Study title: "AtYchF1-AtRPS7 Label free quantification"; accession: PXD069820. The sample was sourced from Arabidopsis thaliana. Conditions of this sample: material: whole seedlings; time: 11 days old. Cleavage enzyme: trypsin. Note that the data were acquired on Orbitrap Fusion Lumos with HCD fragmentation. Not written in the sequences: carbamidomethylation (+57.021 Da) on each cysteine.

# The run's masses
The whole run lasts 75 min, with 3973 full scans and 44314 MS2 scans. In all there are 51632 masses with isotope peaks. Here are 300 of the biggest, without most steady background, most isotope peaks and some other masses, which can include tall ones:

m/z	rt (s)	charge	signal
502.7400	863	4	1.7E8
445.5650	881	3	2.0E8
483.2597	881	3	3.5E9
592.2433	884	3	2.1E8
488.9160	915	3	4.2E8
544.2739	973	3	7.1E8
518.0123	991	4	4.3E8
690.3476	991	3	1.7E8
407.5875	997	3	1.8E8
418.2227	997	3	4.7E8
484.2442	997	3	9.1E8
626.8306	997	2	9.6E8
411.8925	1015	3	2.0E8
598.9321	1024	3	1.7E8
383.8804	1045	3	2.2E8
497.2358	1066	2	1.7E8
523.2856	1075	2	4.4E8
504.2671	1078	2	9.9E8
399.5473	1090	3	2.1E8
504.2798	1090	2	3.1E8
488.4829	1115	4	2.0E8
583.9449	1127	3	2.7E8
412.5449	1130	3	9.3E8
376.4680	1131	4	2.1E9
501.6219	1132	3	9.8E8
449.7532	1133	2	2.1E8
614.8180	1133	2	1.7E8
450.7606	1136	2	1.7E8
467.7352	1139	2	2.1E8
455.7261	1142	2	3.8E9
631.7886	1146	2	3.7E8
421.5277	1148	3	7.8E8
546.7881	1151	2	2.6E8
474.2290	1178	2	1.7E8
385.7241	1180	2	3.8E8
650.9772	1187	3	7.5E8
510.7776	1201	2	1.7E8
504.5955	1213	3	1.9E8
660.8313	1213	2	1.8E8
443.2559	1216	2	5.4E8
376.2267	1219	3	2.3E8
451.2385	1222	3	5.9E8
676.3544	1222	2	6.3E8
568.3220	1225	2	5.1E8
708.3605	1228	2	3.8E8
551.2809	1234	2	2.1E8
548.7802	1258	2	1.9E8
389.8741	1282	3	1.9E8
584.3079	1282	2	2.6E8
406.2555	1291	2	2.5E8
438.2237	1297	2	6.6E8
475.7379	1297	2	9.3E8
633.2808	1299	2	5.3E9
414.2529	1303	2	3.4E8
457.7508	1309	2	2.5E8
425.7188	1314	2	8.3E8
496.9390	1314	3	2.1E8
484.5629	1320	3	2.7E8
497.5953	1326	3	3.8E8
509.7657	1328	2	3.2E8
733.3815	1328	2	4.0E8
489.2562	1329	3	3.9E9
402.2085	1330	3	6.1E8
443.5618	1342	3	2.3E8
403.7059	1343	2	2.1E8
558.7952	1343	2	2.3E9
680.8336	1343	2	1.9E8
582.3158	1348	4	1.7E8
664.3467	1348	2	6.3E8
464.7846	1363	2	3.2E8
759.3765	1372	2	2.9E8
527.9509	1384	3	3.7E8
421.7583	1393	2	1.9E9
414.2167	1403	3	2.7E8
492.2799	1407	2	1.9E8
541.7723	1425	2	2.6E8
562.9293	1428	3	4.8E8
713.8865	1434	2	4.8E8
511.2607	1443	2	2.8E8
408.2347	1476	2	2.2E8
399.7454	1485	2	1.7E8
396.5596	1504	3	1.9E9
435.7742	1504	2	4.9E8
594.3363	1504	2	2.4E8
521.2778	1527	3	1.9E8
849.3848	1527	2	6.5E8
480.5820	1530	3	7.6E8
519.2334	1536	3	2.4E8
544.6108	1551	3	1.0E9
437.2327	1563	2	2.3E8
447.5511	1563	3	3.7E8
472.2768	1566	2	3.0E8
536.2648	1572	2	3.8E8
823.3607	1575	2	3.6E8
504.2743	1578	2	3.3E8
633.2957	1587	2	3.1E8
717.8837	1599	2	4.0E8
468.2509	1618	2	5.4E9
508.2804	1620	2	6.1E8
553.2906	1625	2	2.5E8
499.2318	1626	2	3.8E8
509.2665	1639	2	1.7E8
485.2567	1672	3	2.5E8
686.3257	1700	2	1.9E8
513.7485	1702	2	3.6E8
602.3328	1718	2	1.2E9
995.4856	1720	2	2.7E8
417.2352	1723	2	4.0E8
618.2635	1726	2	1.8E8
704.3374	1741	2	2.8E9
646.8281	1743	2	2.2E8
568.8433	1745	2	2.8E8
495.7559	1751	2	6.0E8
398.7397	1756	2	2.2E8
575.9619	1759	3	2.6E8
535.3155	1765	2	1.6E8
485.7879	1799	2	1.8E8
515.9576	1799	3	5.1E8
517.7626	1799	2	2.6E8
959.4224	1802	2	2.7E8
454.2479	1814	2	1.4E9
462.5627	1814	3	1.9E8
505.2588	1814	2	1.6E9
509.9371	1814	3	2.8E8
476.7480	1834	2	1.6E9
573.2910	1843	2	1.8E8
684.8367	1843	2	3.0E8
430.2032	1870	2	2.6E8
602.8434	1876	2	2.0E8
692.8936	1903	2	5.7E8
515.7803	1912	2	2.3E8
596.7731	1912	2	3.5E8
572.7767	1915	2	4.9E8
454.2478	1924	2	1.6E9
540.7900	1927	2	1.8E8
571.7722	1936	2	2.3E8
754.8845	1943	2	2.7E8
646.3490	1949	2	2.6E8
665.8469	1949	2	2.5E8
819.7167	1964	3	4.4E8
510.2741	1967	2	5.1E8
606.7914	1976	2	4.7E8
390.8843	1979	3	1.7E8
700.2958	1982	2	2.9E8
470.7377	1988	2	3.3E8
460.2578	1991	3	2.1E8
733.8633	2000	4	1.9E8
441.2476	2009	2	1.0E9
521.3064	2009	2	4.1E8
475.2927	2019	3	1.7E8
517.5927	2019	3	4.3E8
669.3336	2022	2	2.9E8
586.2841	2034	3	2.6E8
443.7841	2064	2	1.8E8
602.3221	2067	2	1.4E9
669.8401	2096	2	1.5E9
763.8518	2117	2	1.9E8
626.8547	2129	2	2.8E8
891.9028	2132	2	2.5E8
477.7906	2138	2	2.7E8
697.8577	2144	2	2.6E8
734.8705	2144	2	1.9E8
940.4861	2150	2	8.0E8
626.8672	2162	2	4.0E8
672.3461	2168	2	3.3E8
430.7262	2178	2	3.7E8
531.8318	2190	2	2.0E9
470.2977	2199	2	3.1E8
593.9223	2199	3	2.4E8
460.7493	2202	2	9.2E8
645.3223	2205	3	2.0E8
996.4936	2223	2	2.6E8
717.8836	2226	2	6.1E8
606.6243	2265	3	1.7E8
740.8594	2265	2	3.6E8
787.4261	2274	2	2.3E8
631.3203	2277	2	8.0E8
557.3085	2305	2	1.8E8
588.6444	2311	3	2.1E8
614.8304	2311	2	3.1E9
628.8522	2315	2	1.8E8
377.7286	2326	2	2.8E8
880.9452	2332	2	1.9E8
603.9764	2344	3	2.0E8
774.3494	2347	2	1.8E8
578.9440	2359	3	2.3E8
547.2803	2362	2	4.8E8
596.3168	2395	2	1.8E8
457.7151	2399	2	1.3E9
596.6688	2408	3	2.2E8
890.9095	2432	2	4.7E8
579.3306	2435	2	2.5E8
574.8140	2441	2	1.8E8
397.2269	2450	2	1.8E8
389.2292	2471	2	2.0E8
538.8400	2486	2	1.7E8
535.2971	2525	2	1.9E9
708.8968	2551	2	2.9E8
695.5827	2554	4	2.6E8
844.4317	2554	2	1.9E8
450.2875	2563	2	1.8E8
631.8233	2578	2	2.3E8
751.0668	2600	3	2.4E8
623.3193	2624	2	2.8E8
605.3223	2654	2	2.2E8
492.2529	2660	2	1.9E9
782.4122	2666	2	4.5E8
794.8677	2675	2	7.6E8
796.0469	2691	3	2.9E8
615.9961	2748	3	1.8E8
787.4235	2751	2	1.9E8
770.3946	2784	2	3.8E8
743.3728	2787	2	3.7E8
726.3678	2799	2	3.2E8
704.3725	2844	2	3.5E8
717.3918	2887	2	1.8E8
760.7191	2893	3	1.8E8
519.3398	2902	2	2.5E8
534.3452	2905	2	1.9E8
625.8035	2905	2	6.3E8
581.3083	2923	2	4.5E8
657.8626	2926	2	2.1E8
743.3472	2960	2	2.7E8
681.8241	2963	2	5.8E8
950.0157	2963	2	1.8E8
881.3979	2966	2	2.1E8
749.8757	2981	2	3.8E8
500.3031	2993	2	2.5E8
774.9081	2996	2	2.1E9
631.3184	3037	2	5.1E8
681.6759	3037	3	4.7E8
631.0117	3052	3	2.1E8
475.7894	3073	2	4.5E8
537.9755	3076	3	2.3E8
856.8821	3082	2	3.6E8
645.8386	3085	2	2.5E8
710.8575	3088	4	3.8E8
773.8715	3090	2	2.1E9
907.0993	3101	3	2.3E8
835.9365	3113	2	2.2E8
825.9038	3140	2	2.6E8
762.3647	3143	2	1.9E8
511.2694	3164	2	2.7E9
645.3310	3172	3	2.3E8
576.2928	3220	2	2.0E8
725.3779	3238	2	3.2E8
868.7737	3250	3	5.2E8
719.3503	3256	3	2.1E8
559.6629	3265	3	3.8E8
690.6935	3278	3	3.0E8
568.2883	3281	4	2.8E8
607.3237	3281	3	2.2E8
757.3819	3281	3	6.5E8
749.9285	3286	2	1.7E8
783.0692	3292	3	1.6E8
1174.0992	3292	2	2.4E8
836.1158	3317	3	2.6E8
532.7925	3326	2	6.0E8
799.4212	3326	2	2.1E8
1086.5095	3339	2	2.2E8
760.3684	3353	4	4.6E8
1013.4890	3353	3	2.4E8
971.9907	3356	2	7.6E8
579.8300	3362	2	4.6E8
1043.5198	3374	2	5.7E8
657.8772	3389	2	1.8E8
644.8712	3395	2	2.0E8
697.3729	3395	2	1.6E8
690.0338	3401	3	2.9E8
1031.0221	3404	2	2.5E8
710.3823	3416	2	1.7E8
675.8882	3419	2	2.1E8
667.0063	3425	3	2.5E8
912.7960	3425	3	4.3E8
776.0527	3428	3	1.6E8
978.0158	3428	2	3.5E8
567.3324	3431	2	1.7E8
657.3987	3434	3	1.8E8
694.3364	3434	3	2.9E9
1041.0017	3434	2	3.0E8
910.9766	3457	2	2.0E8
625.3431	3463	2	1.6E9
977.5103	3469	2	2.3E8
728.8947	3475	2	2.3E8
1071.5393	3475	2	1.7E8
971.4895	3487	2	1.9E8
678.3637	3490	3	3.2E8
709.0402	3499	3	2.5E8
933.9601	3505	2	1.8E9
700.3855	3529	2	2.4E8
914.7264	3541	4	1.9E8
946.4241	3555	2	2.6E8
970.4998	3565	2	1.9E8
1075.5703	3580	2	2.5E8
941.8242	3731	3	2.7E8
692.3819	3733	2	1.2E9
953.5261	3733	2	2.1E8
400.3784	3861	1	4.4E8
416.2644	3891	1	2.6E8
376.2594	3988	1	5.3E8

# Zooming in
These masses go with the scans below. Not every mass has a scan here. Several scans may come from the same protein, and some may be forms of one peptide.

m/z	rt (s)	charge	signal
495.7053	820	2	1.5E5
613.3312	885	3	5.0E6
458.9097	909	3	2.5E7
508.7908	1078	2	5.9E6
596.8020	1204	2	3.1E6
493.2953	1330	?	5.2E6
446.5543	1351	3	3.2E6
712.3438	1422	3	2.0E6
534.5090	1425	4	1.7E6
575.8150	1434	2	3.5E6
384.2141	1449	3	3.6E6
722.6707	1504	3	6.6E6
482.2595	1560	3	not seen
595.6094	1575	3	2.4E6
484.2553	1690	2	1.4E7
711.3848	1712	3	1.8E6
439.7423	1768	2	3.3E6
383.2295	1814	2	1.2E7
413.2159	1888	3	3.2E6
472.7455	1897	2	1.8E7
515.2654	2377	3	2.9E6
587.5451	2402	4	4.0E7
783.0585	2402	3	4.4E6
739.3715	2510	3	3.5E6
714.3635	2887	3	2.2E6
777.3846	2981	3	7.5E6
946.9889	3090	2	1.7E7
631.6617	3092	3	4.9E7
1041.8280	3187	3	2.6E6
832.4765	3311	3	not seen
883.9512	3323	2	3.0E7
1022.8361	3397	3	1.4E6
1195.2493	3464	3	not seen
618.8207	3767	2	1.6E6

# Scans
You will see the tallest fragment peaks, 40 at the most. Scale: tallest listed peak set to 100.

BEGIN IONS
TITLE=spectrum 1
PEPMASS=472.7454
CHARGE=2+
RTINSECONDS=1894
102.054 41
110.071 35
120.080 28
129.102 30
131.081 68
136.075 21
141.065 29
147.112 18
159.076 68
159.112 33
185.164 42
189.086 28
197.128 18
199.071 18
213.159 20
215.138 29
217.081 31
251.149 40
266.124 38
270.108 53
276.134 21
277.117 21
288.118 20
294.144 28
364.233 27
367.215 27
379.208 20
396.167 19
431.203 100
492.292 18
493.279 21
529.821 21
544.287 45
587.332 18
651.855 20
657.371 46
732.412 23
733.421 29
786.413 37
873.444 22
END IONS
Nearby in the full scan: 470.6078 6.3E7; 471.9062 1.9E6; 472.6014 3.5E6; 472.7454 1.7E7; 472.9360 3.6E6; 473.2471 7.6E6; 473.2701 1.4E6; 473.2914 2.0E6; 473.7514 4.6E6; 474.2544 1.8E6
Candidates, best first: {"ASELLHQF": 0.99}
Source protein: Jacalin-related lectin 33 (JAL33, O04311)
Assignments: imm E at 102.054, imm H at 110.071, imm F at 120.080, a2+ at 131.081, b2-H2O+ at 141.065, b2+ at 159.076, int(SE-CO) at 189.086, int(SE-H2O) at 199.071, int(SE) at 217.081, int(LH) at 251.149, int(HQ) at 266.124, b3-H2O+ at 270.108, y2-H2O+ at 276.134, y2-NH3+ at 277.117, b3+ at 288.118, y2+ at 294.144, int(LLH) at 364.233, int(LHQ) at 379.208, y3+ at 431.203, int(LLHQ) at 492.292, int(ELLH) at 493.279, y4+ at 544.287, y5+ at 657.371, y6+ at 786.413, y7+ at 873.444

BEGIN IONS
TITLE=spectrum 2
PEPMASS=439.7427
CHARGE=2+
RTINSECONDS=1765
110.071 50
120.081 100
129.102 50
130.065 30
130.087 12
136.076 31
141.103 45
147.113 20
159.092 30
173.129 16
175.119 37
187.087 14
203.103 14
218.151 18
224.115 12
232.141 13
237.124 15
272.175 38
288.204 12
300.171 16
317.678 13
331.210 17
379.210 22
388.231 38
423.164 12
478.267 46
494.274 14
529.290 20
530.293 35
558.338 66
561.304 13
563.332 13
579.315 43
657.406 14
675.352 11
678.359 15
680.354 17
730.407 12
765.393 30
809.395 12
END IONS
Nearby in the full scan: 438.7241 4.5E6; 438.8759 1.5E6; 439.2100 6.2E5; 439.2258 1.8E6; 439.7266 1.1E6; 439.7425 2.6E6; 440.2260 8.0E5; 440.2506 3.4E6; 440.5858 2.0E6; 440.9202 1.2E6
Candidates, best first: {"LWTPYAK": 0.99}
Source protein: Beta-hexosaminidase 3 (HEXO3, Q8L7S6)
Assignments: y1-H2O+ at 129.102, y1-NH3+ at 130.087, imm Y at 136.076, y1+ at 147.113, imm W at 159.092, y2+ at 218.151, a2+ at 272.175, b2+ at 300.171, y4+ at 478.267, y5-H2O+ at 561.304, y5+ at 579.315, y6+ at 765.393
Looks chimeric with: FDDKEWYVGR, charge 3, m/z 438.88; its peaks: y1+ at 175.119, y2+ at 232.141, y3+ at 331.210, y4+ at 494.274, y5+ at 680.354, y6+ at 809.395

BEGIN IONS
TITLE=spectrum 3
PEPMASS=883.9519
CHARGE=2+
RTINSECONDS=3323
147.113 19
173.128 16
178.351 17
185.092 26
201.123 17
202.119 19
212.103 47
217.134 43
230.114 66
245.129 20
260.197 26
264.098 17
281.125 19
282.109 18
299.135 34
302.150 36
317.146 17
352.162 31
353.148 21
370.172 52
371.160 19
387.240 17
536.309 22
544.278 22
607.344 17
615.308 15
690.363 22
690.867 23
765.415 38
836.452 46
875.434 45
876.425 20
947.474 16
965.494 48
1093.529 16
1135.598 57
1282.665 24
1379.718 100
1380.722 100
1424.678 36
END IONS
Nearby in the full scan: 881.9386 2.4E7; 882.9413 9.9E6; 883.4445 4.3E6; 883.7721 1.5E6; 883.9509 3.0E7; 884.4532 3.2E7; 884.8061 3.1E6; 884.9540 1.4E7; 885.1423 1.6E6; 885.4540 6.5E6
Candidates, best first: {"QTSAPFGLEAGTAFELK": 0.99}
Source protein: Jacalin-related lectin 33 (JAL33, O04311)
Assignments: y1+ at 147.113, a2+ at 202.119, b2-H2O+ at 212.103, int(PF-CO) at 217.134, b2+ at 230.114, int(PF) at 245.129, y2+ at 260.197, b3-H2O+ at 299.135, int(PFG) at 302.150, b3+ at 317.146, b4-H2O+ at 370.172, b4-NH3+ at 371.160, y4+ at 536.309, int(PFGLE) at 544.278, y5+ at 607.344, y13++ at 690.363, y13++ isotope at 690.867, y7+ at 765.415, y8+ at 836.452, p-NH3++ at 875.434, y9+ at 965.494, y11+ at 1135.598, y12+ at 1282.665, y13+ at 1379.718, y13+ isotope at 1380.722

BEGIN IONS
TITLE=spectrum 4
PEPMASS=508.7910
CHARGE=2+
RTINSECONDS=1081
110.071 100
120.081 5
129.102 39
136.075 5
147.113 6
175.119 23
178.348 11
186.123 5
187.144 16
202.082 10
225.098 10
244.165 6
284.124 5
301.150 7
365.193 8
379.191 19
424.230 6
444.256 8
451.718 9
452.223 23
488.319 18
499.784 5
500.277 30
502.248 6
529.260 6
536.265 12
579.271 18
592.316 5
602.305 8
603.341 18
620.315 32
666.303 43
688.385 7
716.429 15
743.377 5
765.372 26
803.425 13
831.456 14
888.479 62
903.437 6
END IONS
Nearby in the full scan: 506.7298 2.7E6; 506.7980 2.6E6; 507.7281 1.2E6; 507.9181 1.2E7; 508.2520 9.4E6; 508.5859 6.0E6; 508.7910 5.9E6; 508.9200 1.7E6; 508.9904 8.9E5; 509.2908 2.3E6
Candidates, best first: {"KGDIDTLVR": 0.99}
Source protein: OVARIAN TUMOR DOMAIN-containing deubiquitinating enzyme 5 (OTU5, Q9LYC7)
Assignments: y1+ at 175.119, b2+ at 186.123, b3-NH3+ at 284.124, b3+ at 301.150, y4+ at 488.319, p-H2O++ at 499.784, p-NH3++ at 500.277, b5+ at 529.260, y5+ at 603.341, y6+ at 716.429, y7+ at 831.456, y8+ at 888.479
Looks chimeric with: HSNIPAHVSPCFR, charge 3, m/z 507.92; its peaks: b2+ at 225.098, b4+ at 452.223, y4+ at 579.271, b6+ at 620.315, y5+ at 666.303, y6+ at 765.372

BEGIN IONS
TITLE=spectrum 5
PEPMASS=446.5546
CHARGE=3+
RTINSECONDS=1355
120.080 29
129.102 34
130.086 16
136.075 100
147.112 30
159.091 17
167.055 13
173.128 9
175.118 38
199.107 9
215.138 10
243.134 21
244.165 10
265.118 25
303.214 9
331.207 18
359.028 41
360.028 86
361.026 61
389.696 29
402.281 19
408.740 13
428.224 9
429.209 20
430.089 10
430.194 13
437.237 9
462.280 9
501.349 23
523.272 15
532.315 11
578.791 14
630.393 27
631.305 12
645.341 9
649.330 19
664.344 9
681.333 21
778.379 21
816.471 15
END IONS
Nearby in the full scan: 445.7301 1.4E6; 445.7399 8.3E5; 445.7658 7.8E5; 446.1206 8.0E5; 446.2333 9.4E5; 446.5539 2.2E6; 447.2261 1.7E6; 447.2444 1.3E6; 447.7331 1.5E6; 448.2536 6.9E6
Candidates, best first: {"YENDWEVVKR": 0.99}
Source protein: 2,3-bisphosphoglycerate-independent phosphoglycerate mutase 1 (PGM1, O04499)
Assignments: imm Y at 136.075, imm W at 159.091, y1+ at 175.118, a2+ at 265.118, y2+ at 303.214, y3+ at 402.281, y6++ at 408.740, y4+ at 501.349, y8++ at 523.272, y9-H2O++ at 578.791, y5+ at 630.393, y6+ at 816.471

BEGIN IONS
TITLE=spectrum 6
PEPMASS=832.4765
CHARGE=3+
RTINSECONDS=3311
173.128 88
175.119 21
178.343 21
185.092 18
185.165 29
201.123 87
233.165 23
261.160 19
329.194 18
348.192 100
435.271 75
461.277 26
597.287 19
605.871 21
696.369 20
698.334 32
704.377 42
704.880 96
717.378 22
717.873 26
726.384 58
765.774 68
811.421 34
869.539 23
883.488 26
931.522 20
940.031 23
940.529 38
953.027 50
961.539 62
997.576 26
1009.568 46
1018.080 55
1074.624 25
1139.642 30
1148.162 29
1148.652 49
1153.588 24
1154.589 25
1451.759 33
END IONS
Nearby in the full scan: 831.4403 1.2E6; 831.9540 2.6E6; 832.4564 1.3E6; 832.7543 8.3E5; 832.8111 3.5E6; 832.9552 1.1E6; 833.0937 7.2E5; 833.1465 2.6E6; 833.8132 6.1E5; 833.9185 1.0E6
Candidates, best first: {"TVFIIGATNRPDIIDSALLRPGR": 0.90}
Source protein: Cell division control protein 48 homolog A (CDC48A, P54609) (or a close relative)
Assignments: a2+ at 173.128, y1+ at 175.119, b2+ at 201.123, int(FI-CO) at 233.165, int(FI) at 261.160, y3+ at 329.194, b3+ at 348.192, y8++ at 435.271, b4+ at 461.277, y11++ at 605.871, y21+++ at 765.774, y8+ at 869.539, b18-H2O++ at 940.529, y18-NH3++ at 953.027, y18++ at 961.539, y19-NH3++ at 1009.568, y19++ at 1018.080, y20++ at 1074.624, y21-NH3++ at 1139.642, y21++ at 1148.162

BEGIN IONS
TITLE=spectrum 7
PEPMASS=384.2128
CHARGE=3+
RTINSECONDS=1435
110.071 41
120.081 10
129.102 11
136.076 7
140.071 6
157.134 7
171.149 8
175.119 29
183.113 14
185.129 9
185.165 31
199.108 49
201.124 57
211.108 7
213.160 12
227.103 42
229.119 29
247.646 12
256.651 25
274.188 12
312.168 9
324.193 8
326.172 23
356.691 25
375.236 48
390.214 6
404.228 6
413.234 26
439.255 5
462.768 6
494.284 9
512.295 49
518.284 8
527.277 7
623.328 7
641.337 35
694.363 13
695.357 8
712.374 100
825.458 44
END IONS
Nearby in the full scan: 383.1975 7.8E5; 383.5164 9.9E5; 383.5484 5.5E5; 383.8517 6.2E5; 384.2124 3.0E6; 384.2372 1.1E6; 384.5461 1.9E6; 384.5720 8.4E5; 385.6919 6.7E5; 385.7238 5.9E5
Candidates, best first: {"EALLDPHLSR": 0.85, "anything else": 0.15}
Source protein: Pre-mRNA-splicing factor ATP-dependent RNA helicase DEAH10 (RID1, F4IE66)
Assignments: imm H at 110.071, y1+ at 175.119, y4-H2O++ at 247.646, y4++ at 256.651, int(LDP) at 326.172, y3+ at 375.236, int(LLDP) at 439.255, y4-H2O+ at 494.284, y4+ at 512.295

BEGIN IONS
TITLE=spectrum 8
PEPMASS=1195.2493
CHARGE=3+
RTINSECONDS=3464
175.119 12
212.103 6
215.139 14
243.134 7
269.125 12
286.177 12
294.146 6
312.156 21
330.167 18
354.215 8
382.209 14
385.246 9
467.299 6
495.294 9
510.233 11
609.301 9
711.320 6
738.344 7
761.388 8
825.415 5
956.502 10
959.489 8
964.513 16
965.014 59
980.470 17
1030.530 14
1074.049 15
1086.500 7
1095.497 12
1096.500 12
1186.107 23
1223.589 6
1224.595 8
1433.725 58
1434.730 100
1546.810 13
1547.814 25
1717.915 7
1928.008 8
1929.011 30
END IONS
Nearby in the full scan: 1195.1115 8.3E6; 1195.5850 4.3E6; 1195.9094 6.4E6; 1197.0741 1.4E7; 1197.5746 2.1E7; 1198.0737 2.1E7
Candidates, best first: {"TIAVIVLDGWGESAPDQYNCIHNAPTPAMDSLK": 0.90}
Source protein: 2,3-bisphosphoglycerate-independent phosphoglycerate mutase 1 (PGM1, O04499)
Assignments: b2+ at 215.139, b3+ at 286.177, b4+ at 385.246, y7+ at 761.388, y9+ at 959.489, y10+ at 1030.530, y19++ at 1086.500
Looks chimeric with: EISMPNGLLPLKDIEEVGYDR, charge 2, m/z 1194.61; its peaks: y1+ at 175.119, b2+ at 243.134, b3+ at 330.167, y4+ at 510.233, y5+ at 609.301, y6+ at 738.344, y8+ at 980.470, y9+ at 1095.497, y10+ at 1223.589, y12+ at 1433.725, y13+ at 1546.810, y17+ at 1928.008

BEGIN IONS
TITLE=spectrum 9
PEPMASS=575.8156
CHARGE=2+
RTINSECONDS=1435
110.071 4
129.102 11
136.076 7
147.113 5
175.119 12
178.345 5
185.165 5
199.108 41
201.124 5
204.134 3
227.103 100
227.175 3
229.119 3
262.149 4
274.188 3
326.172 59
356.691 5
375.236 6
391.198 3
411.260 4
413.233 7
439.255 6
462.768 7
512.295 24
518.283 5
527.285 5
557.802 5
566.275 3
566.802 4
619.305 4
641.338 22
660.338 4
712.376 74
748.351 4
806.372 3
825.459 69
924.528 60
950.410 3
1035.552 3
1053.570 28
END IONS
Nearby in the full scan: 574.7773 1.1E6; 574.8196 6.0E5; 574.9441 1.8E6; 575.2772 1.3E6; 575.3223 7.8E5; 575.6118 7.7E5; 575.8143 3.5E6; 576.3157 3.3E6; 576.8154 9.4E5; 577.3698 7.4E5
The same neutral mass as scan 7, at another charge and at about the same time. Shared peaks include that scan's y1+, y3+ and y4+.
Candidates, best first: {"EALLDPHLSR": 0.70, "PMRSFARTGK": 0.05, "anything else": 0.25}
More than one peptide fits the precursor and some of the fragments.
Source protein: Pre-mRNA-splicing factor ATP-dependent RNA helicase DEAH10 (RID1, F4IE66), if the peptide is right
Assignments for the first candidate: imm H at 110.071, y1+ at 175.119, y2+ at 262.149, y3+ at 375.236, y4+ at 512.295, p-H2O++ at 566.802
Looks chimeric with: KPPSYSISDEDLESR, charge 3, m/z 574.94; its peaks: y5+ at 619.305, b6+ at 660.338, y6+ at 748.351, y8+ at 950.410

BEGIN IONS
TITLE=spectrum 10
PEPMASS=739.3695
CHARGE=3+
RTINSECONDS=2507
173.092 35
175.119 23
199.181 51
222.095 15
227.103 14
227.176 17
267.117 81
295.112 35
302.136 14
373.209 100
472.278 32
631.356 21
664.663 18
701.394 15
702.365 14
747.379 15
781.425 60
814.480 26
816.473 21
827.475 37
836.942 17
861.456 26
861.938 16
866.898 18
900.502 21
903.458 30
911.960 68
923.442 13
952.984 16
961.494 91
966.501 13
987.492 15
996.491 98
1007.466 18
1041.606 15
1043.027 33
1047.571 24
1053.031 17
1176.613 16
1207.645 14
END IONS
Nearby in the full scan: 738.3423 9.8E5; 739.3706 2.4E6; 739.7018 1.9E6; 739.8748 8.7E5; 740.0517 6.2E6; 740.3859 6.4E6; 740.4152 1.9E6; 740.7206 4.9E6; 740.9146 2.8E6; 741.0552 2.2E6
Candidates, best first: {"MYVTLDRYENDWEVVKR": 0.90}
Source protein: 2,3-bisphosphoglycerate-independent phosphoglycerate mutase 1 (PGM1, O04499)
Assignments: y1+ at 175.119, a2+ at 267.117, b2+ at 295.112, y11++ at 747.379, y6+ at 816.473, y14++ at 911.960, y15-NH3++ at 952.984, y15++ at 961.494, y16++ at 1043.027

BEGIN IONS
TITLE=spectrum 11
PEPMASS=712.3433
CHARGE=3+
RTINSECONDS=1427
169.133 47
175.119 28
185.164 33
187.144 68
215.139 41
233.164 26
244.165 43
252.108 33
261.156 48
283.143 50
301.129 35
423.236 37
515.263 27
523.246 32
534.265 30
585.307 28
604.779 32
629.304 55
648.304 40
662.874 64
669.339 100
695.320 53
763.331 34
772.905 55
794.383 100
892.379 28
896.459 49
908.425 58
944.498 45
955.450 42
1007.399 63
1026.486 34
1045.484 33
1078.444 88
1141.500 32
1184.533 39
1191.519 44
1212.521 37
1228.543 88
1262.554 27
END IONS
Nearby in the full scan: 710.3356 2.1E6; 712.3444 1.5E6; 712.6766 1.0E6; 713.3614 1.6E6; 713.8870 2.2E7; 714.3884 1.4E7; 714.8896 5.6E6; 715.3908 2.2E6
Candidates, best first: {"RKDTVCIALADETCEEPK": 0.90}
Source protein: Cell division control protein 48 homolog A (CDC48A, P54609) (or a close relative)
Assignments: y2+ at 244.165, y6+ at 763.331, y7+ at 892.379, b8+ at 944.498, y8+ at 1007.399, y9+ at 1078.444, y10+ at 1191.519, y11+ at 1262.554

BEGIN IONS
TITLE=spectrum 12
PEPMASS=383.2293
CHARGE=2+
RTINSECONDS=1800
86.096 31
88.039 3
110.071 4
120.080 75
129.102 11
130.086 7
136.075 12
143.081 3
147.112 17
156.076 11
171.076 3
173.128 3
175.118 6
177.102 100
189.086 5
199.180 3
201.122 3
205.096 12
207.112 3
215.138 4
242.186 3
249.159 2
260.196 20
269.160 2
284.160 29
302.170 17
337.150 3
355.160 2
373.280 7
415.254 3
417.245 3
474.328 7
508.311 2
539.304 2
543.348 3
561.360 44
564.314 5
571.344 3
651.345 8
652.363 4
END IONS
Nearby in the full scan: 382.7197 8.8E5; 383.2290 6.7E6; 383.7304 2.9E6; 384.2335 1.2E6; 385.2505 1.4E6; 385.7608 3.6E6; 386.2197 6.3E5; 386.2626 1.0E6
Candidates, best first: {"GFSTLLK": 0.99}
Source protein: MATH domain-containing protein (At3g20370, A0A384KW99)
Assignments: imm L/I at 86.096, imm F at 120.080, y1-H2O+ at 129.102, y1-NH3+ at 130.086, y1+ at 147.112, int(ST-H2O) at 171.076, a2+ at 177.102, int(ST) at 189.086, b2+ at 205.096, int(TL) at 215.138, y2-H2O+ at 242.186, y2+ at 260.196, int(STL-H2O) at 284.160, int(STL) at 302.170, y3+ at 373.280, int(STLL) at 415.254, y4+ at 474.328, y5-H2O+ at 543.348, y5+ at 561.360

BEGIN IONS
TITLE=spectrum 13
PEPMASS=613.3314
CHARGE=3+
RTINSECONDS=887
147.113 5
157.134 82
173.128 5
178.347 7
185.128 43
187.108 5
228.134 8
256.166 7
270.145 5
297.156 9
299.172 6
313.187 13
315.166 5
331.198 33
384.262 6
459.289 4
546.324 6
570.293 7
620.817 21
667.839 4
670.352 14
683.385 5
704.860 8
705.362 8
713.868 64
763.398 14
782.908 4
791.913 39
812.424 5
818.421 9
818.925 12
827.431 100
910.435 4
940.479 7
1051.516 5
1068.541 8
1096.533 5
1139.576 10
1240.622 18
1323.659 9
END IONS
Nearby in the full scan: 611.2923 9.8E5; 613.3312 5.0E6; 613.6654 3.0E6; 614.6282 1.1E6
Candidates, best first: {"AIAGVSVTAQQEHSKPSK": 0.99}
Source protein: OVARIAN TUMOR DOMAIN-containing deubiquitinating enzyme 5 (OTU5, Q9LYC7)
Assignments: y1+ at 147.113, a2+ at 157.134, b2+ at 185.128, int(VS) at 187.108, int(AGV) at 228.134, b3+ at 256.166, b4+ at 313.187, int(AGVS) at 315.166, y3+ at 331.198, y4+ at 459.289, y5+ at 546.324, y10++ at 570.293, y11++ at 620.817, y12++ at 670.352, y6+ at 683.385, y13-H2O++ at 704.860, y13-H2O++ isotope at 705.362, y13++ at 713.868, y14++ at 763.398, y15-H2O++ at 782.908, y15++ at 791.913, y7+ at 812.424, y16-H2O++ at 818.421, y16-NH3++ at 818.925, y16++ at 827.431, y8+ at 940.479, y9-NH3+ at 1051.516, y9+ at 1068.541, y10+ at 1139.576, y11+ at 1240.622

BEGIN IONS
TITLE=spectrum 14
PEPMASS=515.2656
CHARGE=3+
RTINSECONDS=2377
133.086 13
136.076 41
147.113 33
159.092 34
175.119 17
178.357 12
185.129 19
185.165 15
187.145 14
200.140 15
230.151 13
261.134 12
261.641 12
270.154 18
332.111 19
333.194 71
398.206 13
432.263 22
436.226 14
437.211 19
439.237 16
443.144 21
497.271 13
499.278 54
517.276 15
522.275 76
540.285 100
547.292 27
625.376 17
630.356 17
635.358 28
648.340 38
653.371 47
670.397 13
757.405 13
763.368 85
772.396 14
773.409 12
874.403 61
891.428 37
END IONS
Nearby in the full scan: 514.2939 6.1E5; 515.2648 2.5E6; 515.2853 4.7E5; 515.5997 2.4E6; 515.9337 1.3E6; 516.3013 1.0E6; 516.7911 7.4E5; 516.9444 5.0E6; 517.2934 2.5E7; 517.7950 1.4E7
Candidates, best first: {"KYFTIQDTDVWK": 0.99}
Source protein: MATH domain-containing protein (At3g20370, A0A384KW99)
Assignments: imm Y at 136.076, y1+ at 147.113, imm W at 159.092, b4-H2O++ at 261.641, int(DTD) at 332.111, y2+ at 333.194, y3+ at 432.263, y7-H2O++ at 437.211, b3+ at 439.237, b4-H2O+ at 522.275, b4+ at 540.285, y4+ at 547.292, a5+ at 625.376, b5-H2O+ at 635.358, y5+ at 648.340, b5+ at 653.371, y6+ at 763.368, p++ at 772.396, y7-NH3+ at 874.403, y7+ at 891.428

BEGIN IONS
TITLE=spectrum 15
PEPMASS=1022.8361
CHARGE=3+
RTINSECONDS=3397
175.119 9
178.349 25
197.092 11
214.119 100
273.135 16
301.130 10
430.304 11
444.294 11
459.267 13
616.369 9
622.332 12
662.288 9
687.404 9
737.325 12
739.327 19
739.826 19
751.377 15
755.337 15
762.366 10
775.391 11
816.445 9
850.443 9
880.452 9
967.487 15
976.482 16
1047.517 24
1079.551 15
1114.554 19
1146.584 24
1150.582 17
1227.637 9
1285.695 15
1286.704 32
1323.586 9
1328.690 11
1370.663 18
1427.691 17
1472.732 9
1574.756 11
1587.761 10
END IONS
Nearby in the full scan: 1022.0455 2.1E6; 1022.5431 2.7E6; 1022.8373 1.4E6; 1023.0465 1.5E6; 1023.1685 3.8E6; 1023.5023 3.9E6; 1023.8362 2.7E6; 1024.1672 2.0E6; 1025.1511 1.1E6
Candidates, best first: {"VNIPNGDMVGHTGDIEATVVACEAADLAVK": 0.90}
Source protein: 2,3-bisphosphoglycerate-independent phosphoglycerate mutase 1 (PGM1, O04499)
Assignments: b2-NH3+ at 197.092, b2+ at 214.119, y4+ at 430.304, y6+ at 616.369, y7+ at 687.404, y8+ at 816.445, y9+ at 976.482, y10+ at 1047.517, y11+ at 1146.584, y12-H2O+ at 1227.637, y13-H2O+ at 1328.690, y27++ at 1370.663

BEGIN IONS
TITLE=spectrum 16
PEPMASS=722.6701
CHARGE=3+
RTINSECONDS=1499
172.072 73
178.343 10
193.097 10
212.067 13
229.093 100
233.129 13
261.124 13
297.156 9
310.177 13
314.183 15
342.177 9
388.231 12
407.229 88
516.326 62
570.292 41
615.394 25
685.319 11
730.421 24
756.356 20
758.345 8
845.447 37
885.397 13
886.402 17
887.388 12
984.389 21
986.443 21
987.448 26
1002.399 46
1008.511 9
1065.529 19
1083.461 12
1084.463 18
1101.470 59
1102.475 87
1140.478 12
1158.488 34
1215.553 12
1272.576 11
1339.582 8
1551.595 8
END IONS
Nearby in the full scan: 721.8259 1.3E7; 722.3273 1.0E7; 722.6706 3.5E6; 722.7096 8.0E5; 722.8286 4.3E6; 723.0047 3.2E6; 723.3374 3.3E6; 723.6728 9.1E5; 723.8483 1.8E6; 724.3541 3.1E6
Candidates, best first: {"EDEERLDDVGYDDVGGVRK": 0.90}
Source protein: Cell division control protein 48 homolog A (CDC48A, P54609)
Assignments: y5+ at 516.326, y6+ at 615.394, y7+ at 730.421, y8+ at 845.447, b8-H2O+ at 984.389, b8+ at 1002.399, y9+ at 1008.511, y10+ at 1065.529, b9-H2O+ at 1083.461, b9+ at 1101.470, b10-H2O+ at 1140.478, b10+ at 1158.488, b13+ at 1551.595
Looks chimeric with: NGGIDTEADYPYK, charge 2, m/z 721.83; its peaks: b2+ at 172.072, b3+ at 229.093, y2+ at 310.177, b4+ at 342.177, y3+ at 407.229, y4+ at 570.292, y5+ at 685.319, y6+ at 756.356, y7+ at 885.397, y8+ at 986.443

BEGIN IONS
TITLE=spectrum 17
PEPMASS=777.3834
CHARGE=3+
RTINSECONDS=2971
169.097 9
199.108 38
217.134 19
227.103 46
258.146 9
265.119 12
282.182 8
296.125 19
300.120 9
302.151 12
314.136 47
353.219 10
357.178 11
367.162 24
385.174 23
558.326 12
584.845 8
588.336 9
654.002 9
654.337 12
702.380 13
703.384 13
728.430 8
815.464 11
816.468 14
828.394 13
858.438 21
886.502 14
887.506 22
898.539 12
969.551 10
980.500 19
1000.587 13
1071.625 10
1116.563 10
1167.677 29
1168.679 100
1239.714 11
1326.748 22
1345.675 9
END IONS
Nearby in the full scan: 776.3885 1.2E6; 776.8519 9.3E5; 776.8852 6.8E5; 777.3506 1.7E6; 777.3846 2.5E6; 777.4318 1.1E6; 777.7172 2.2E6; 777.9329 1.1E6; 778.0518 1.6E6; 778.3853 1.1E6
Candidates, best first: {"[Gln->pyro-Glu]-QTSAPFGLEAGTAFELKEEGHK": 0.60, "anything else": 0.40}
Source protein: Jacalin-related lectin 33 (JAL33, O04311), if the peptide is right
Assignments: b3+ at 300.120, y16++ at 858.438, y18++ at 980.500, y9+ at 1116.563, y12+ at 1345.675

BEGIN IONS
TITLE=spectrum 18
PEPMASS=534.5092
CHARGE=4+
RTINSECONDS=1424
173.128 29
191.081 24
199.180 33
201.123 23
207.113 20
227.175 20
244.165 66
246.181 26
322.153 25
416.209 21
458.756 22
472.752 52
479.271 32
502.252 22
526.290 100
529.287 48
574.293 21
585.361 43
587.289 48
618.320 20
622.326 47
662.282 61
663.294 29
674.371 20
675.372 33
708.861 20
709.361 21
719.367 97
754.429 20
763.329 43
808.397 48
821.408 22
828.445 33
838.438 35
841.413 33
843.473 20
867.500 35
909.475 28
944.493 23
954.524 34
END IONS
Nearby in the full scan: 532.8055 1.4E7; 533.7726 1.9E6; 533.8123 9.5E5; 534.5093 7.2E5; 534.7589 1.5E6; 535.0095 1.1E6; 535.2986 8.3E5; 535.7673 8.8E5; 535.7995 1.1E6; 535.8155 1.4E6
Same neutral mass as scan 11, in a different charge state and at about the same time. The peaks in common include that scan's b8+, y2+ and y6+.
Candidates, best first: {"RKDTVCIALADETCEEPK": 0.90}
Source protein: Cell division control protein 48 homolog A (CDC48A, P54609) (or a close relative)
Assignments: y2+ at 244.165, b8++ at 472.752, y4+ at 502.252, b9++ at 529.287, b11++ at 622.326, y5+ at 662.282, y6+ at 763.329, b8+ at 944.493

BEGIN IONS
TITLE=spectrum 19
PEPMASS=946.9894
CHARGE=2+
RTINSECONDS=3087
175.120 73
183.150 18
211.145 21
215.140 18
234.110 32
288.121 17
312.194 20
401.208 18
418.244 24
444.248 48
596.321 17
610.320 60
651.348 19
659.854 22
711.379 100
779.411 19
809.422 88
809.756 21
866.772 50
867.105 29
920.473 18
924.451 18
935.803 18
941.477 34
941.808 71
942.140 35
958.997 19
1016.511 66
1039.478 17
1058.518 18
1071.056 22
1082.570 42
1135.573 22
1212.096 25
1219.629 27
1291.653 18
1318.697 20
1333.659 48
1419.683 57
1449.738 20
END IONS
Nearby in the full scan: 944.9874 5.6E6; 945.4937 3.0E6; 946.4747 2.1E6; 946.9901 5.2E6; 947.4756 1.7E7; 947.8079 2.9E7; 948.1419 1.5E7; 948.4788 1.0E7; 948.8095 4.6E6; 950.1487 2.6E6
Candidates, best first: {"ASELLHQFGVHVMPLTN": 0.99}
Source protein: Jacalin-related lectin 33 (JAL33, O04311)
Assignments: y2+ at 234.110, b3+ at 288.121, int(PLT) at 312.194, b4+ at 401.208, y4+ at 444.248, b11++ at 610.320, b6+ at 651.348, b12++ at 659.854, b7+ at 779.411, b10+ at 1082.570, b11+ at 1219.629, b12+ at 1318.697, b13+ at 1449.738

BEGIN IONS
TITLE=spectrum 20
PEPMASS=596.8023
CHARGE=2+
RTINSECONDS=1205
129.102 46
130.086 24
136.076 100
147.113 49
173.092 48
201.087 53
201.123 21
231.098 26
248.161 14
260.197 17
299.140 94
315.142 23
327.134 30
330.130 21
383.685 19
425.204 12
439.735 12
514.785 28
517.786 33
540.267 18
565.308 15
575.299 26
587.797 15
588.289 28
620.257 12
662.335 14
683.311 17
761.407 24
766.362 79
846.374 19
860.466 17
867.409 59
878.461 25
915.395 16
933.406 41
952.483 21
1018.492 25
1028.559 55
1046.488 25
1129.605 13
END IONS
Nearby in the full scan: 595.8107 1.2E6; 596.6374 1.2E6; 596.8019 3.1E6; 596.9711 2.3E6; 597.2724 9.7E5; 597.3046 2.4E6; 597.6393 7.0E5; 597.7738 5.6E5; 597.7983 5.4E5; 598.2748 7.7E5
Candidates, best first: {"[Carbamyl]-DRPPSSYSLK": 0.80, "anything else": 0.20}
Source protein: MATH domain-containing protein (At3g20370, A0A384KW99), if the peptide is right
Assignments: y1-H2O+ at 129.102, y1-NH3+ at 130.086, imm Y at 136.076, y1+ at 147.113, y2+ at 260.197, b2+ at 315.142, y8++ at 439.735, y9++ at 517.786, p-H2O++ at 587.797, p-NH3++ at 588.289, b6+ at 683.311, b7+ at 846.374, y8+ at 878.461, b8-H2O+ at 915.395, b8+ at 933.406, a9+ at 1018.492, b9+ at 1046.488

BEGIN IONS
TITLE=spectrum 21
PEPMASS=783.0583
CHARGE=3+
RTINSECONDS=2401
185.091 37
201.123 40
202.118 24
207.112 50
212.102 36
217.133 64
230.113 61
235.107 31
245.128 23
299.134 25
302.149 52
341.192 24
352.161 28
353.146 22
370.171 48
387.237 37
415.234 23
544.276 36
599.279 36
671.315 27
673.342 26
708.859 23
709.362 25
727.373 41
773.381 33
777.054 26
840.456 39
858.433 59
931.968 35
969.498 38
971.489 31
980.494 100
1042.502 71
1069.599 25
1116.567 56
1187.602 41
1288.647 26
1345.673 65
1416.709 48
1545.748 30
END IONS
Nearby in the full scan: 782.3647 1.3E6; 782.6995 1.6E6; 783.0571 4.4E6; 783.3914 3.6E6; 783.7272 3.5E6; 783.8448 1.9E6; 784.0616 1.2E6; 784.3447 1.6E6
Compared with scan 3, the neutral mass is about 580.26 Da heavier. The peaks in common include scan 3's b2+. Moved by the same mass: that scan's y1+ to 727.373 (y6+ here), y2+ to 840.456 (y7+ here), y4+ to 1116.567 (y9+ here), y5+ to 1187.602 (y10+ here), y7+ to 1345.673 (y12+ here).
Candidates, best first: {"QTSAPFGLEAGTAFELKEEGHK": 0.99}
Source protein: Jacalin-related lectin 33 (JAL33, O04311)
Assignments: a2+ at 202.118, b2-H2O+ at 212.102, int(PF-CO) at 217.133, b2+ at 230.113, int(PF) at 245.128, b3-H2O+ at 299.134, int(PFG) at 302.149, y3+ at 341.192, b4-H2O+ at 370.171, int(PFGL) at 415.234, int(PFGLE) at 544.276, y5+ at 599.279, b7-H2O+ at 671.315, y12++ at 673.342, y13++ at 708.859, y6-H2O+ at 709.362, y6+ at 727.373, y14++ at 773.381, p-H2O+++ at 777.054, y7+ at 840.456, y16++ at 858.433, y17++ at 931.968, y8+ at 969.498, y18-H2O++ at 971.489, y18++ at 980.494, y9+ at 1116.567, y10+ at 1187.602, y11+ at 1288.647, y12+ at 1345.673, y13+ at 1416.709, y14+ at 1545.748

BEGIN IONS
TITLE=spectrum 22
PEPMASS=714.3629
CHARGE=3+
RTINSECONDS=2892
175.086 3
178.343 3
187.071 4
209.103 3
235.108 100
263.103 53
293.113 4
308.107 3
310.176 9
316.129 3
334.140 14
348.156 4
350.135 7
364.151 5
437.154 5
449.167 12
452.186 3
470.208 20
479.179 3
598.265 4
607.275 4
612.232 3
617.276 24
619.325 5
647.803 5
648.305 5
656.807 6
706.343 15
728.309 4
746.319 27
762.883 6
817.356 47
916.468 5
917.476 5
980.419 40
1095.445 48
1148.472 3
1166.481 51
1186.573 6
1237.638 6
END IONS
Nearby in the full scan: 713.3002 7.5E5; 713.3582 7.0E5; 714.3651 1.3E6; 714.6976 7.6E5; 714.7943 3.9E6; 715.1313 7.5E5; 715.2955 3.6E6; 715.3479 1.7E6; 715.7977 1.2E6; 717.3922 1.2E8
Candidates, best first: {"HAFGLGEHYNSVVLVNNITG": 0.90}
Source protein: OVARIAN TUMOR DOMAIN-containing deubiquitinating enzyme 5 (OTU5, Q9LYC7)
Assignments: b2+ at 209.103, b11-H2O++ at 598.265, b11++ at 607.275, b12-H2O++ at 647.803, b12-H2O++ isotope at 648.305, b12++ at 656.807, b13++ at 706.343, b14++ at 762.883
Looks chimeric with: DFADYAEFCYK, charge 2, m/z 714.79; its peaks: b2+ at 263.103, y2+ at 310.176, b3+ at 334.140, b4+ at 449.167, y3+ at 470.208, b5+ at 612.232, y4+ at 617.276, y5+ at 746.319, y6+ at 817.356, y7+ at 980.419, y8+ at 1095.445, y9+ at 1166.481

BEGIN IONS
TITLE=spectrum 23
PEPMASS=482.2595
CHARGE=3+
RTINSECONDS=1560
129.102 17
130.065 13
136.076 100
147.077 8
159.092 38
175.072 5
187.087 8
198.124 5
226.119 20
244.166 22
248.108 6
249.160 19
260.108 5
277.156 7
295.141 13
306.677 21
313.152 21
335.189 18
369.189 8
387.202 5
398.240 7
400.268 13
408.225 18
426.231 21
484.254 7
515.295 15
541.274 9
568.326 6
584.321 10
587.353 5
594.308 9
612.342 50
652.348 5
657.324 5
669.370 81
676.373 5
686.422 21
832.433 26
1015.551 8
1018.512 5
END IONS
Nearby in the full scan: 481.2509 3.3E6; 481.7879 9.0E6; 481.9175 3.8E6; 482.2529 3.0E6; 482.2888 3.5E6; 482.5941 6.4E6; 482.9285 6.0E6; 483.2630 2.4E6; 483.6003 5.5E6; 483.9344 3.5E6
Candidates, best first: {"GAKVAWSEVCLPK": 0.50, "GAKVAWEVVCTPK": 0.10, "anything else": 0.40}
More than one peptide fits the precursor and some of the fragments.
Source protein: F28K20.4 protein (F28K20.4, Q9SA04), if the peptide is right
Assignments for the first candidate: y1-H2O+ at 129.102, imm W at 159.092, y2+ at 244.166, y7+ at 832.433, y8+ at 1018.512

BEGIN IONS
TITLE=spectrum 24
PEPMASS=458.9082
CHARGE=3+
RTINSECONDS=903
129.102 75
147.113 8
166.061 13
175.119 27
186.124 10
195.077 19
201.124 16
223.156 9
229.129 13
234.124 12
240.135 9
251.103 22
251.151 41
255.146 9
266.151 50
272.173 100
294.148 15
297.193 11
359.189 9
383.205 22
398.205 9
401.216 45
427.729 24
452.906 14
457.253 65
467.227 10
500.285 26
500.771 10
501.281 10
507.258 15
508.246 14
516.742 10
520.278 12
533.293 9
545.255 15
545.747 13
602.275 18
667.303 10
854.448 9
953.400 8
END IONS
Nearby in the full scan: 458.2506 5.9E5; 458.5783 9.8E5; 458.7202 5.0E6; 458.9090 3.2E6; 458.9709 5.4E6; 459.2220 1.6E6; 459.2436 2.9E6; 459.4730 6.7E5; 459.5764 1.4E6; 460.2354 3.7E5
Candidates, best first: {"ENIEKDIEKEK": 0.60, "anything else": 0.40}
Source protein: Cell division control protein 48 homolog A (CDC48A, P54609), if the peptide is right
Assignments: y1-H2O+ at 129.102, y1+ at 147.113, p-H2O+++ at 452.906, y8-H2O++ at 500.771, y4+ at 533.293

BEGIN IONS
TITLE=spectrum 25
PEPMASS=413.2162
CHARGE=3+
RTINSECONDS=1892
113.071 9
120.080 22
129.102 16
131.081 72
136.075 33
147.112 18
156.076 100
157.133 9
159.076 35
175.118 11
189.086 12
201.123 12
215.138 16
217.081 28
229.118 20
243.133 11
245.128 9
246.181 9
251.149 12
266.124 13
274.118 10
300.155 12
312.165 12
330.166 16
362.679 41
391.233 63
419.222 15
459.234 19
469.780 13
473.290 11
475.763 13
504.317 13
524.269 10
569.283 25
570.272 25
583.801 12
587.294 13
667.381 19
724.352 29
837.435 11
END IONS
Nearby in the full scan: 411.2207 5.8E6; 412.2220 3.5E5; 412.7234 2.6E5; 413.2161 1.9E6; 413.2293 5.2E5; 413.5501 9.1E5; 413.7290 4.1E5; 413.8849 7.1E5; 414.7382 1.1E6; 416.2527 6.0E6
Against scan 1, this peptide measures about 293.15 Da heavier. Recurring here: that scan's b2+. Moved by the same mass: that scan's y2+ to 587.294 (y5+ here), y3+ to 724.352 (y6+ here), y4+ to 837.435 (y7+ here).
Candidates, best first: {"ASELLHQFGVH": 0.99}
Source protein: Jacalin-related lectin 33 (JAL33, O04311)
Assignments: imm F at 120.080, a2+ at 131.081, y1+ at 156.076, b2+ at 159.076, int(SE-CO) at 189.086, int(EL-CO) at 215.138, int(SE) at 217.081, int(EL) at 243.133, int(LH) at 251.149, int(HQ) at 266.124, y3+ at 312.165, int(SEL) at 330.166, y6++ at 362.679, y7++ at 419.222, y4+ at 459.234, y8++ at 475.763, y5-NH3+ at 570.272, y10++ at 583.801, y5+ at 587.294, y6+ at 724.352, y7+ at 837.435

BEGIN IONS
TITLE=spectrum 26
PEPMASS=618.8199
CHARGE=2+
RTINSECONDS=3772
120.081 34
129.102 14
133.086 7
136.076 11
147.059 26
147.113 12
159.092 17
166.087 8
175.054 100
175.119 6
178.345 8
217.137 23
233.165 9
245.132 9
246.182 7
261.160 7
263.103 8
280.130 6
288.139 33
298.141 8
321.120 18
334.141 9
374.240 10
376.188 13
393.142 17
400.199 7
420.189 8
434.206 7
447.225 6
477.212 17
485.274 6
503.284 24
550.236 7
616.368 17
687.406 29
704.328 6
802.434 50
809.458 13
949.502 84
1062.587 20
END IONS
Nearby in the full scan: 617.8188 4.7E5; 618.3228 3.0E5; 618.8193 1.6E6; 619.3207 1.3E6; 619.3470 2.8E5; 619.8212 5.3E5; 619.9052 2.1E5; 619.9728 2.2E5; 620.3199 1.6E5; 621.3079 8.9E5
Candidates, best first: {"[Carbamyl]-MIFDAIEQVK": 0.90}
Source protein: 2,3-bisphosphoglycerate-independent phosphoglycerate mutase 1 (PGM1, O04499)
Assignments: imm F at 120.081, y1-H2O+ at 129.102, a1+ at 147.059, y1+ at 147.113, b1+ at 175.054, int(IF-CO) at 233.165, y2+ at 246.182, int(IF) at 261.160, int(FD) at 263.103, b2+ at 288.139, int(FDA) at 334.141, y3+ at 374.240, int(IFD) at 376.188, int(IFDA) at 447.225, y4-H2O+ at 485.274, y4+ at 503.284, b4+ at 550.236, y5+ at 616.368, y6+ at 687.406, y7+ at 802.434, y8+ at 949.502, y9+ at 1062.587

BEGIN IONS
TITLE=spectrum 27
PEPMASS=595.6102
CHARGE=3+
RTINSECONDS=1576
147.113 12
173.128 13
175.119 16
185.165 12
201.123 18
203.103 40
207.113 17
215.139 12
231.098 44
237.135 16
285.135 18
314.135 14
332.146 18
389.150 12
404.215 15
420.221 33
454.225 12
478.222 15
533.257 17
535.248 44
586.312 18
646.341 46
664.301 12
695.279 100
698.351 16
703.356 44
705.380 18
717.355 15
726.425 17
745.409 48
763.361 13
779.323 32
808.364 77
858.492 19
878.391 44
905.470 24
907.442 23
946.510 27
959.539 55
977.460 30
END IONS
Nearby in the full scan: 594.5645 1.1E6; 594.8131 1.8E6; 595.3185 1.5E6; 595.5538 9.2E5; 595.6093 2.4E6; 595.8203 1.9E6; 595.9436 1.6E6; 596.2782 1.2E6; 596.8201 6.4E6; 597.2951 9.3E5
Candidates, best first: {"GKEEGYDVVLCDTSGR": 0.99}
Source protein: Cell division protein FtsY homolog, chloroplastic (CPFTSY, O80842)
Assignments: y1+ at 175.119, int(LCD) at 389.150, y4+ at 420.221, y8++ at 454.225, y5+ at 535.248, b6+ at 664.301, y6+ at 695.279, b7+ at 779.323, y7+ at 808.364, b8+ at 878.391, b9+ at 977.460
Looks chimeric with: TETLVLEGEAK, charge 2, m/z 595.32; its peaks: y1+ at 147.113, b2+ at 231.098, b3+ at 332.146, y4+ at 404.215, y5+ at 533.257, y6+ at 646.341, y7+ at 745.409, y8+ at 858.492, y9+ at 959.539

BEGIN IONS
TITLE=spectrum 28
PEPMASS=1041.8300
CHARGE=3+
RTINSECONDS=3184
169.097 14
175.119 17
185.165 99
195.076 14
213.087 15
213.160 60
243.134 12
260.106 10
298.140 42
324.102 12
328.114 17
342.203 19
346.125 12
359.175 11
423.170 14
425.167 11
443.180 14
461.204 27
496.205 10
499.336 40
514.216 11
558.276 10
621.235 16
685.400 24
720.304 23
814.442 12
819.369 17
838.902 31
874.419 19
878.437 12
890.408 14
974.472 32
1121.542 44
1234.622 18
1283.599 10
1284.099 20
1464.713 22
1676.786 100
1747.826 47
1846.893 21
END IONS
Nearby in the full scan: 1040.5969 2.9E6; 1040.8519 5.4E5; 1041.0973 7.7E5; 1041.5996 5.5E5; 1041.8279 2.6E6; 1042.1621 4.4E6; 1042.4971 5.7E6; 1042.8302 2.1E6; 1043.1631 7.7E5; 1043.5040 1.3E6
Candidates, best first: {"VIETDPAEYCVVAPDTEIFCEGEPVKR": 0.99}
Source protein: Cell division control protein 48 homolog A (CDC48A, P54609) (or a close relative)
Assignments: int(PA) at 169.097, y1+ at 175.119, a2+ at 185.165, int(DP) at 213.087, b2+ at 213.160, int(IE) at 243.134, int(CV) at 260.106, int(PAE) at 298.140, int(YC) at 324.102, int(ETD-H2O) at 328.114, b3+ at 342.203, int(ETD) at 346.125, int(CVV) at 359.175, int(YCV) at 423.170, int(ETDP) at 443.180, int(PAEY) at 461.204, y4+ at 499.336, b5+ at 558.276, int(PAEYC) at 621.235, y6+ at 685.400, int(PAEYCV) at 720.304, y7+ at 814.442, y14++ at 838.902, y15++ at 874.419, y8+ at 974.472, y9+ at 1121.542, y10+ at 1234.622, y22++ at 1283.599, y22++ isotope at 1284.099, y12+ at 1464.713, y14+ at 1676.786, y15+ at 1747.826, y16+ at 1846.893

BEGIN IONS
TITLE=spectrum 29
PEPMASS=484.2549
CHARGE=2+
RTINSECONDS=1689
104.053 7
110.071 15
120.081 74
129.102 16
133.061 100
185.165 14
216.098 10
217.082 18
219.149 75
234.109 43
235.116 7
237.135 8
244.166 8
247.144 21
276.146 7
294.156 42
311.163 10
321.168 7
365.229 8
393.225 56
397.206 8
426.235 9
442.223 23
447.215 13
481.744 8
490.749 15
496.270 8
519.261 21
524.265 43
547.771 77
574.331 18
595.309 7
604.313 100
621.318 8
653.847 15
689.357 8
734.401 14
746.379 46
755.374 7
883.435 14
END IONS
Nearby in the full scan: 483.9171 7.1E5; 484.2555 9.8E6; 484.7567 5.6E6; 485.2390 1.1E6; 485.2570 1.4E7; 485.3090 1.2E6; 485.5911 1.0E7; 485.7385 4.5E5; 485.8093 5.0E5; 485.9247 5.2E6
Against scan 19, the neutral mass is about 925.47 Da lighter. Recurring here: that scan's y2+. Moved by the same mass: scan 19's b11+ to 294.156 (b3+ here), b12+ to 393.225 (b4+ here), b13+ to 524.265 (b5+ here).
Candidates, best first: {"GVHVMPLTN": 0.99}
Source protein: Jacalin-related lectin 33 (JAL33, O04311)
Assignments: imm M at 104.053, imm H at 110.071, a2+ at 129.102, y1+ at 133.061, y2-H2O+ at 216.098, y2-NH3+ at 217.082, y2+ at 234.109, int(VH) at 237.135, b3-H2O+ at 276.146, b3+ at 294.156, b6++ at 311.163, a4+ at 365.229, b4+ at 393.225, y7-H2O++ at 397.206, y4-H2O+ at 426.235, a5+ at 496.270, b5+ at 524.265, b6+ at 621.318, b7+ at 734.401

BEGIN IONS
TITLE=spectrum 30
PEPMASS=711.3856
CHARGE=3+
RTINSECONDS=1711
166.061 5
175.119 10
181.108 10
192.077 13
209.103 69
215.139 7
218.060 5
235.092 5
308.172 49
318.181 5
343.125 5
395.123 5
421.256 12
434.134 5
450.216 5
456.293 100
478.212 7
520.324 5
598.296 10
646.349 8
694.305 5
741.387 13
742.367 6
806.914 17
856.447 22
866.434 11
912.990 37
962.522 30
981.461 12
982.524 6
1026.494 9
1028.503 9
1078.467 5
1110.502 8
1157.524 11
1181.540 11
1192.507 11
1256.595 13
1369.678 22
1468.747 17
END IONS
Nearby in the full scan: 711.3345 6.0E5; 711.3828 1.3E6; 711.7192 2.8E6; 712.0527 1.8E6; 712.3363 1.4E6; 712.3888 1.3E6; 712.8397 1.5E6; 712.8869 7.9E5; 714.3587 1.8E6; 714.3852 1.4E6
Candidates, best first: {"AHVIVMGATNRPNSIDPALR": 0.90}
Source protein: Cell division control protein 48 homolog A (CDC48A, P54609) (or a close relative)
Assignments: y1+ at 175.119, a2+ at 181.108, b2+ at 209.103, b3+ at 308.172, b4+ at 421.256, y4+ at 456.293, b5+ at 520.324, y14++ at 741.387, y15++ at 806.914, y16++ at 856.447, y17++ at 912.990, y18++ at 962.522, y9+ at 982.524
Looks chimeric with: ELAEDGYSGVEVR, charge 2, m/z 712.34; its peaks: y6+ at 646.349, y8+ at 866.434, y9+ at 981.461, y10+ at 1110.502, y11+ at 1181.540

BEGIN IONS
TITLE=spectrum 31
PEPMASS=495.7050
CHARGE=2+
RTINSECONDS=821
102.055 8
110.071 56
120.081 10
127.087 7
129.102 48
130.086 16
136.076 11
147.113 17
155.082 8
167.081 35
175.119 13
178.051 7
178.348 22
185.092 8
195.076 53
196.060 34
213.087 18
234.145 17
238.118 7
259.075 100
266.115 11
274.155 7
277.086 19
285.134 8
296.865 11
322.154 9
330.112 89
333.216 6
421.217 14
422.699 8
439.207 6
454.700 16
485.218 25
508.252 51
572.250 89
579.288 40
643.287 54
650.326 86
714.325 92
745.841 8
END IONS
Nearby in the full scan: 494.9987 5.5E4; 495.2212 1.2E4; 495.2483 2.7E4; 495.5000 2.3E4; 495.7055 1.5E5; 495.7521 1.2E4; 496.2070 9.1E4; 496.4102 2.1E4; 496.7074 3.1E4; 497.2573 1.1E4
Candidates, best first: {"EM[Oxidation]AASYM[Oxidation]R": 0.99}
Source protein: OVARIAN TUMOR DOMAIN-containing deubiquitinating enzyme 5 (OTU5, Q9LYC7)
Assignments: a1+ at 102.055, imm Y at 136.076, y1+ at 175.119, b2-CH4SO+ at 213.087, b2-H2O+ at 259.075, b2+ at 277.086, y2+ at 322.154, b3-H2O+ at 330.112, y3-CH4SO+ at 421.217, y3+ at 485.218, y4-CH4SO+ at 508.252, y4+ at 572.250, y5-CH4SO+ at 579.288, y5+ at 643.287, y6-CH4SO+ at 650.326, y6+ at 714.325

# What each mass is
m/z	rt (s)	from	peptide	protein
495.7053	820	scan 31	EM[Oxidation]AASYM[Oxidation]R	OTU5
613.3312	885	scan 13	AIAGVSVTAQQEHSKPSK	OTU5
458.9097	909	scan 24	ENIEKDIEKEK (uncertain)	CDC48A, if the peptide is right
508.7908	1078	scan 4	KGDIDTLVR	OTU5
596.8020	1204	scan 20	[Carbamyl]-DRPPSSYSLK (uncertain)	MATH domain-containing protein (A0A384KW99), if the peptide is right
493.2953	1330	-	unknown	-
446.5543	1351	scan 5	YENDWEVVKR	PGM1
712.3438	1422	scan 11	RKDTVCIALADETCEEPK	CDC48A (or a close relative)
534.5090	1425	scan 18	RKDTVCIALADETCEEPK	CDC48A (or a close relative)
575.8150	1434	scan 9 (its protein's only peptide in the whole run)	EALLDPHLSR (uncertain)	RID1, if the peptide is right (rests on one peptide)
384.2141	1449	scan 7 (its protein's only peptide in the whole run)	EALLDPHLSR	RID1 (rests on one peptide)
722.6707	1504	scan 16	EDEERLDDVGYDDVGGVRK	CDC48A
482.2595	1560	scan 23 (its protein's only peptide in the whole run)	GAKVAWSEVCLPK (uncertain)	F28K20.4, if the peptide is right (rests on one peptide)
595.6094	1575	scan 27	GKEEGYDVVLCDTSGR	CPFTSY
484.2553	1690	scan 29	GVHVMPLTN	JAL33
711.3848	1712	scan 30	AHVIVMGATNRPNSIDPALR	CDC48A (or a close relative)
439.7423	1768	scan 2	LWTPYAK	HEXO3
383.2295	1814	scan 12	GFSTLLK	MATH domain-containing protein (A0A384KW99)
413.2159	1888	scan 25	ASELLHQFGVH	JAL33
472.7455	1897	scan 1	ASELLHQF	JAL33
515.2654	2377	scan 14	KYFTIQDTDVWK	MATH domain-containing protein (A0A384KW99)
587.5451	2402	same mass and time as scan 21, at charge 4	QTSAPFGLEAGTAFELKEEGHK	JAL33
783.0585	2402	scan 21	QTSAPFGLEAGTAFELKEEGHK	JAL33
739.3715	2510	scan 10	MYVTLDRYENDWEVVKR	PGM1
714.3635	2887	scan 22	HAFGLGEHYNSVVLVNNITG	OTU5
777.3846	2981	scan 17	[Gln->pyro-Glu]-QTSAPFGLEAGTAFELKEEGHK (uncertain)	JAL33, if the peptide is right
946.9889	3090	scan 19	ASELLHQFGVHVMPLTN	JAL33
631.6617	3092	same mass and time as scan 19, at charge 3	ASELLHQFGVHVMPLTN	JAL33
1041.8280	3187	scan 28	VIETDPAEYCVVAPDTEIFCEGEPVKR	CDC48A (or a close relative)
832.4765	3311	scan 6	TVFIIGATNRPDIIDSALLRPGR	CDC48A (or a close relative)
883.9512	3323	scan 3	QTSAPFGLEAGTAFELK	JAL33
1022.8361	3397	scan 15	VNIPNGDMVGHTGDIEATVVACEAADLAVK	PGM1
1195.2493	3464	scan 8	TIAVIVLDGWGESAPDQYNCIHNAPTPAMDSLK	PGM1
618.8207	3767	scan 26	[Carbamyl]-MIFDAIEQVK	PGM1

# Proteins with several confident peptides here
- Scans 1, 3, 19, 21, 25 and 29: 6 peptides of Jacalin-related lectin 33 (JAL33, O04311). These scans cover residues 255-276 and 284-300 of its 300 residues. Scan 17 may belong here too.
- Scans 4, 13, 22 and 31: 4 peptides of OVARIAN TUMOR DOMAIN-containing deubiquitinating enzyme 5 (OTU5, Q9LYC7). These scans cover residues 109-135, 218-225 and 313-332 of its 332 residues.
- Scans 5, 8, 10, 15 and 26: 5 peptides of 2,3-bisphosphoglycerate-independent phosphoglycerate mutase 1 (PGM1, O04499). These scans cover residues 20-52, 206-222 and 423-462 of its 557 residues.
- Scans 6, 11, 16, 18, 28 and 30: 5 peptides of Cell division control protein 48 homolog A (CDC48A, P54609). These scans cover residues 68-85, 169-214, 342-361 and 620-642 of its 809 residues. 4 of the peptides could also come from a close relative. Scan 24 may belong here too.
- Scans 12 and 14: 2 peptides of MATH domain-containing protein (At3g20370, A0A384KW99). These scans cover residues 168-179 and 247-253 of its 379 residues. Scan 20 may belong here too.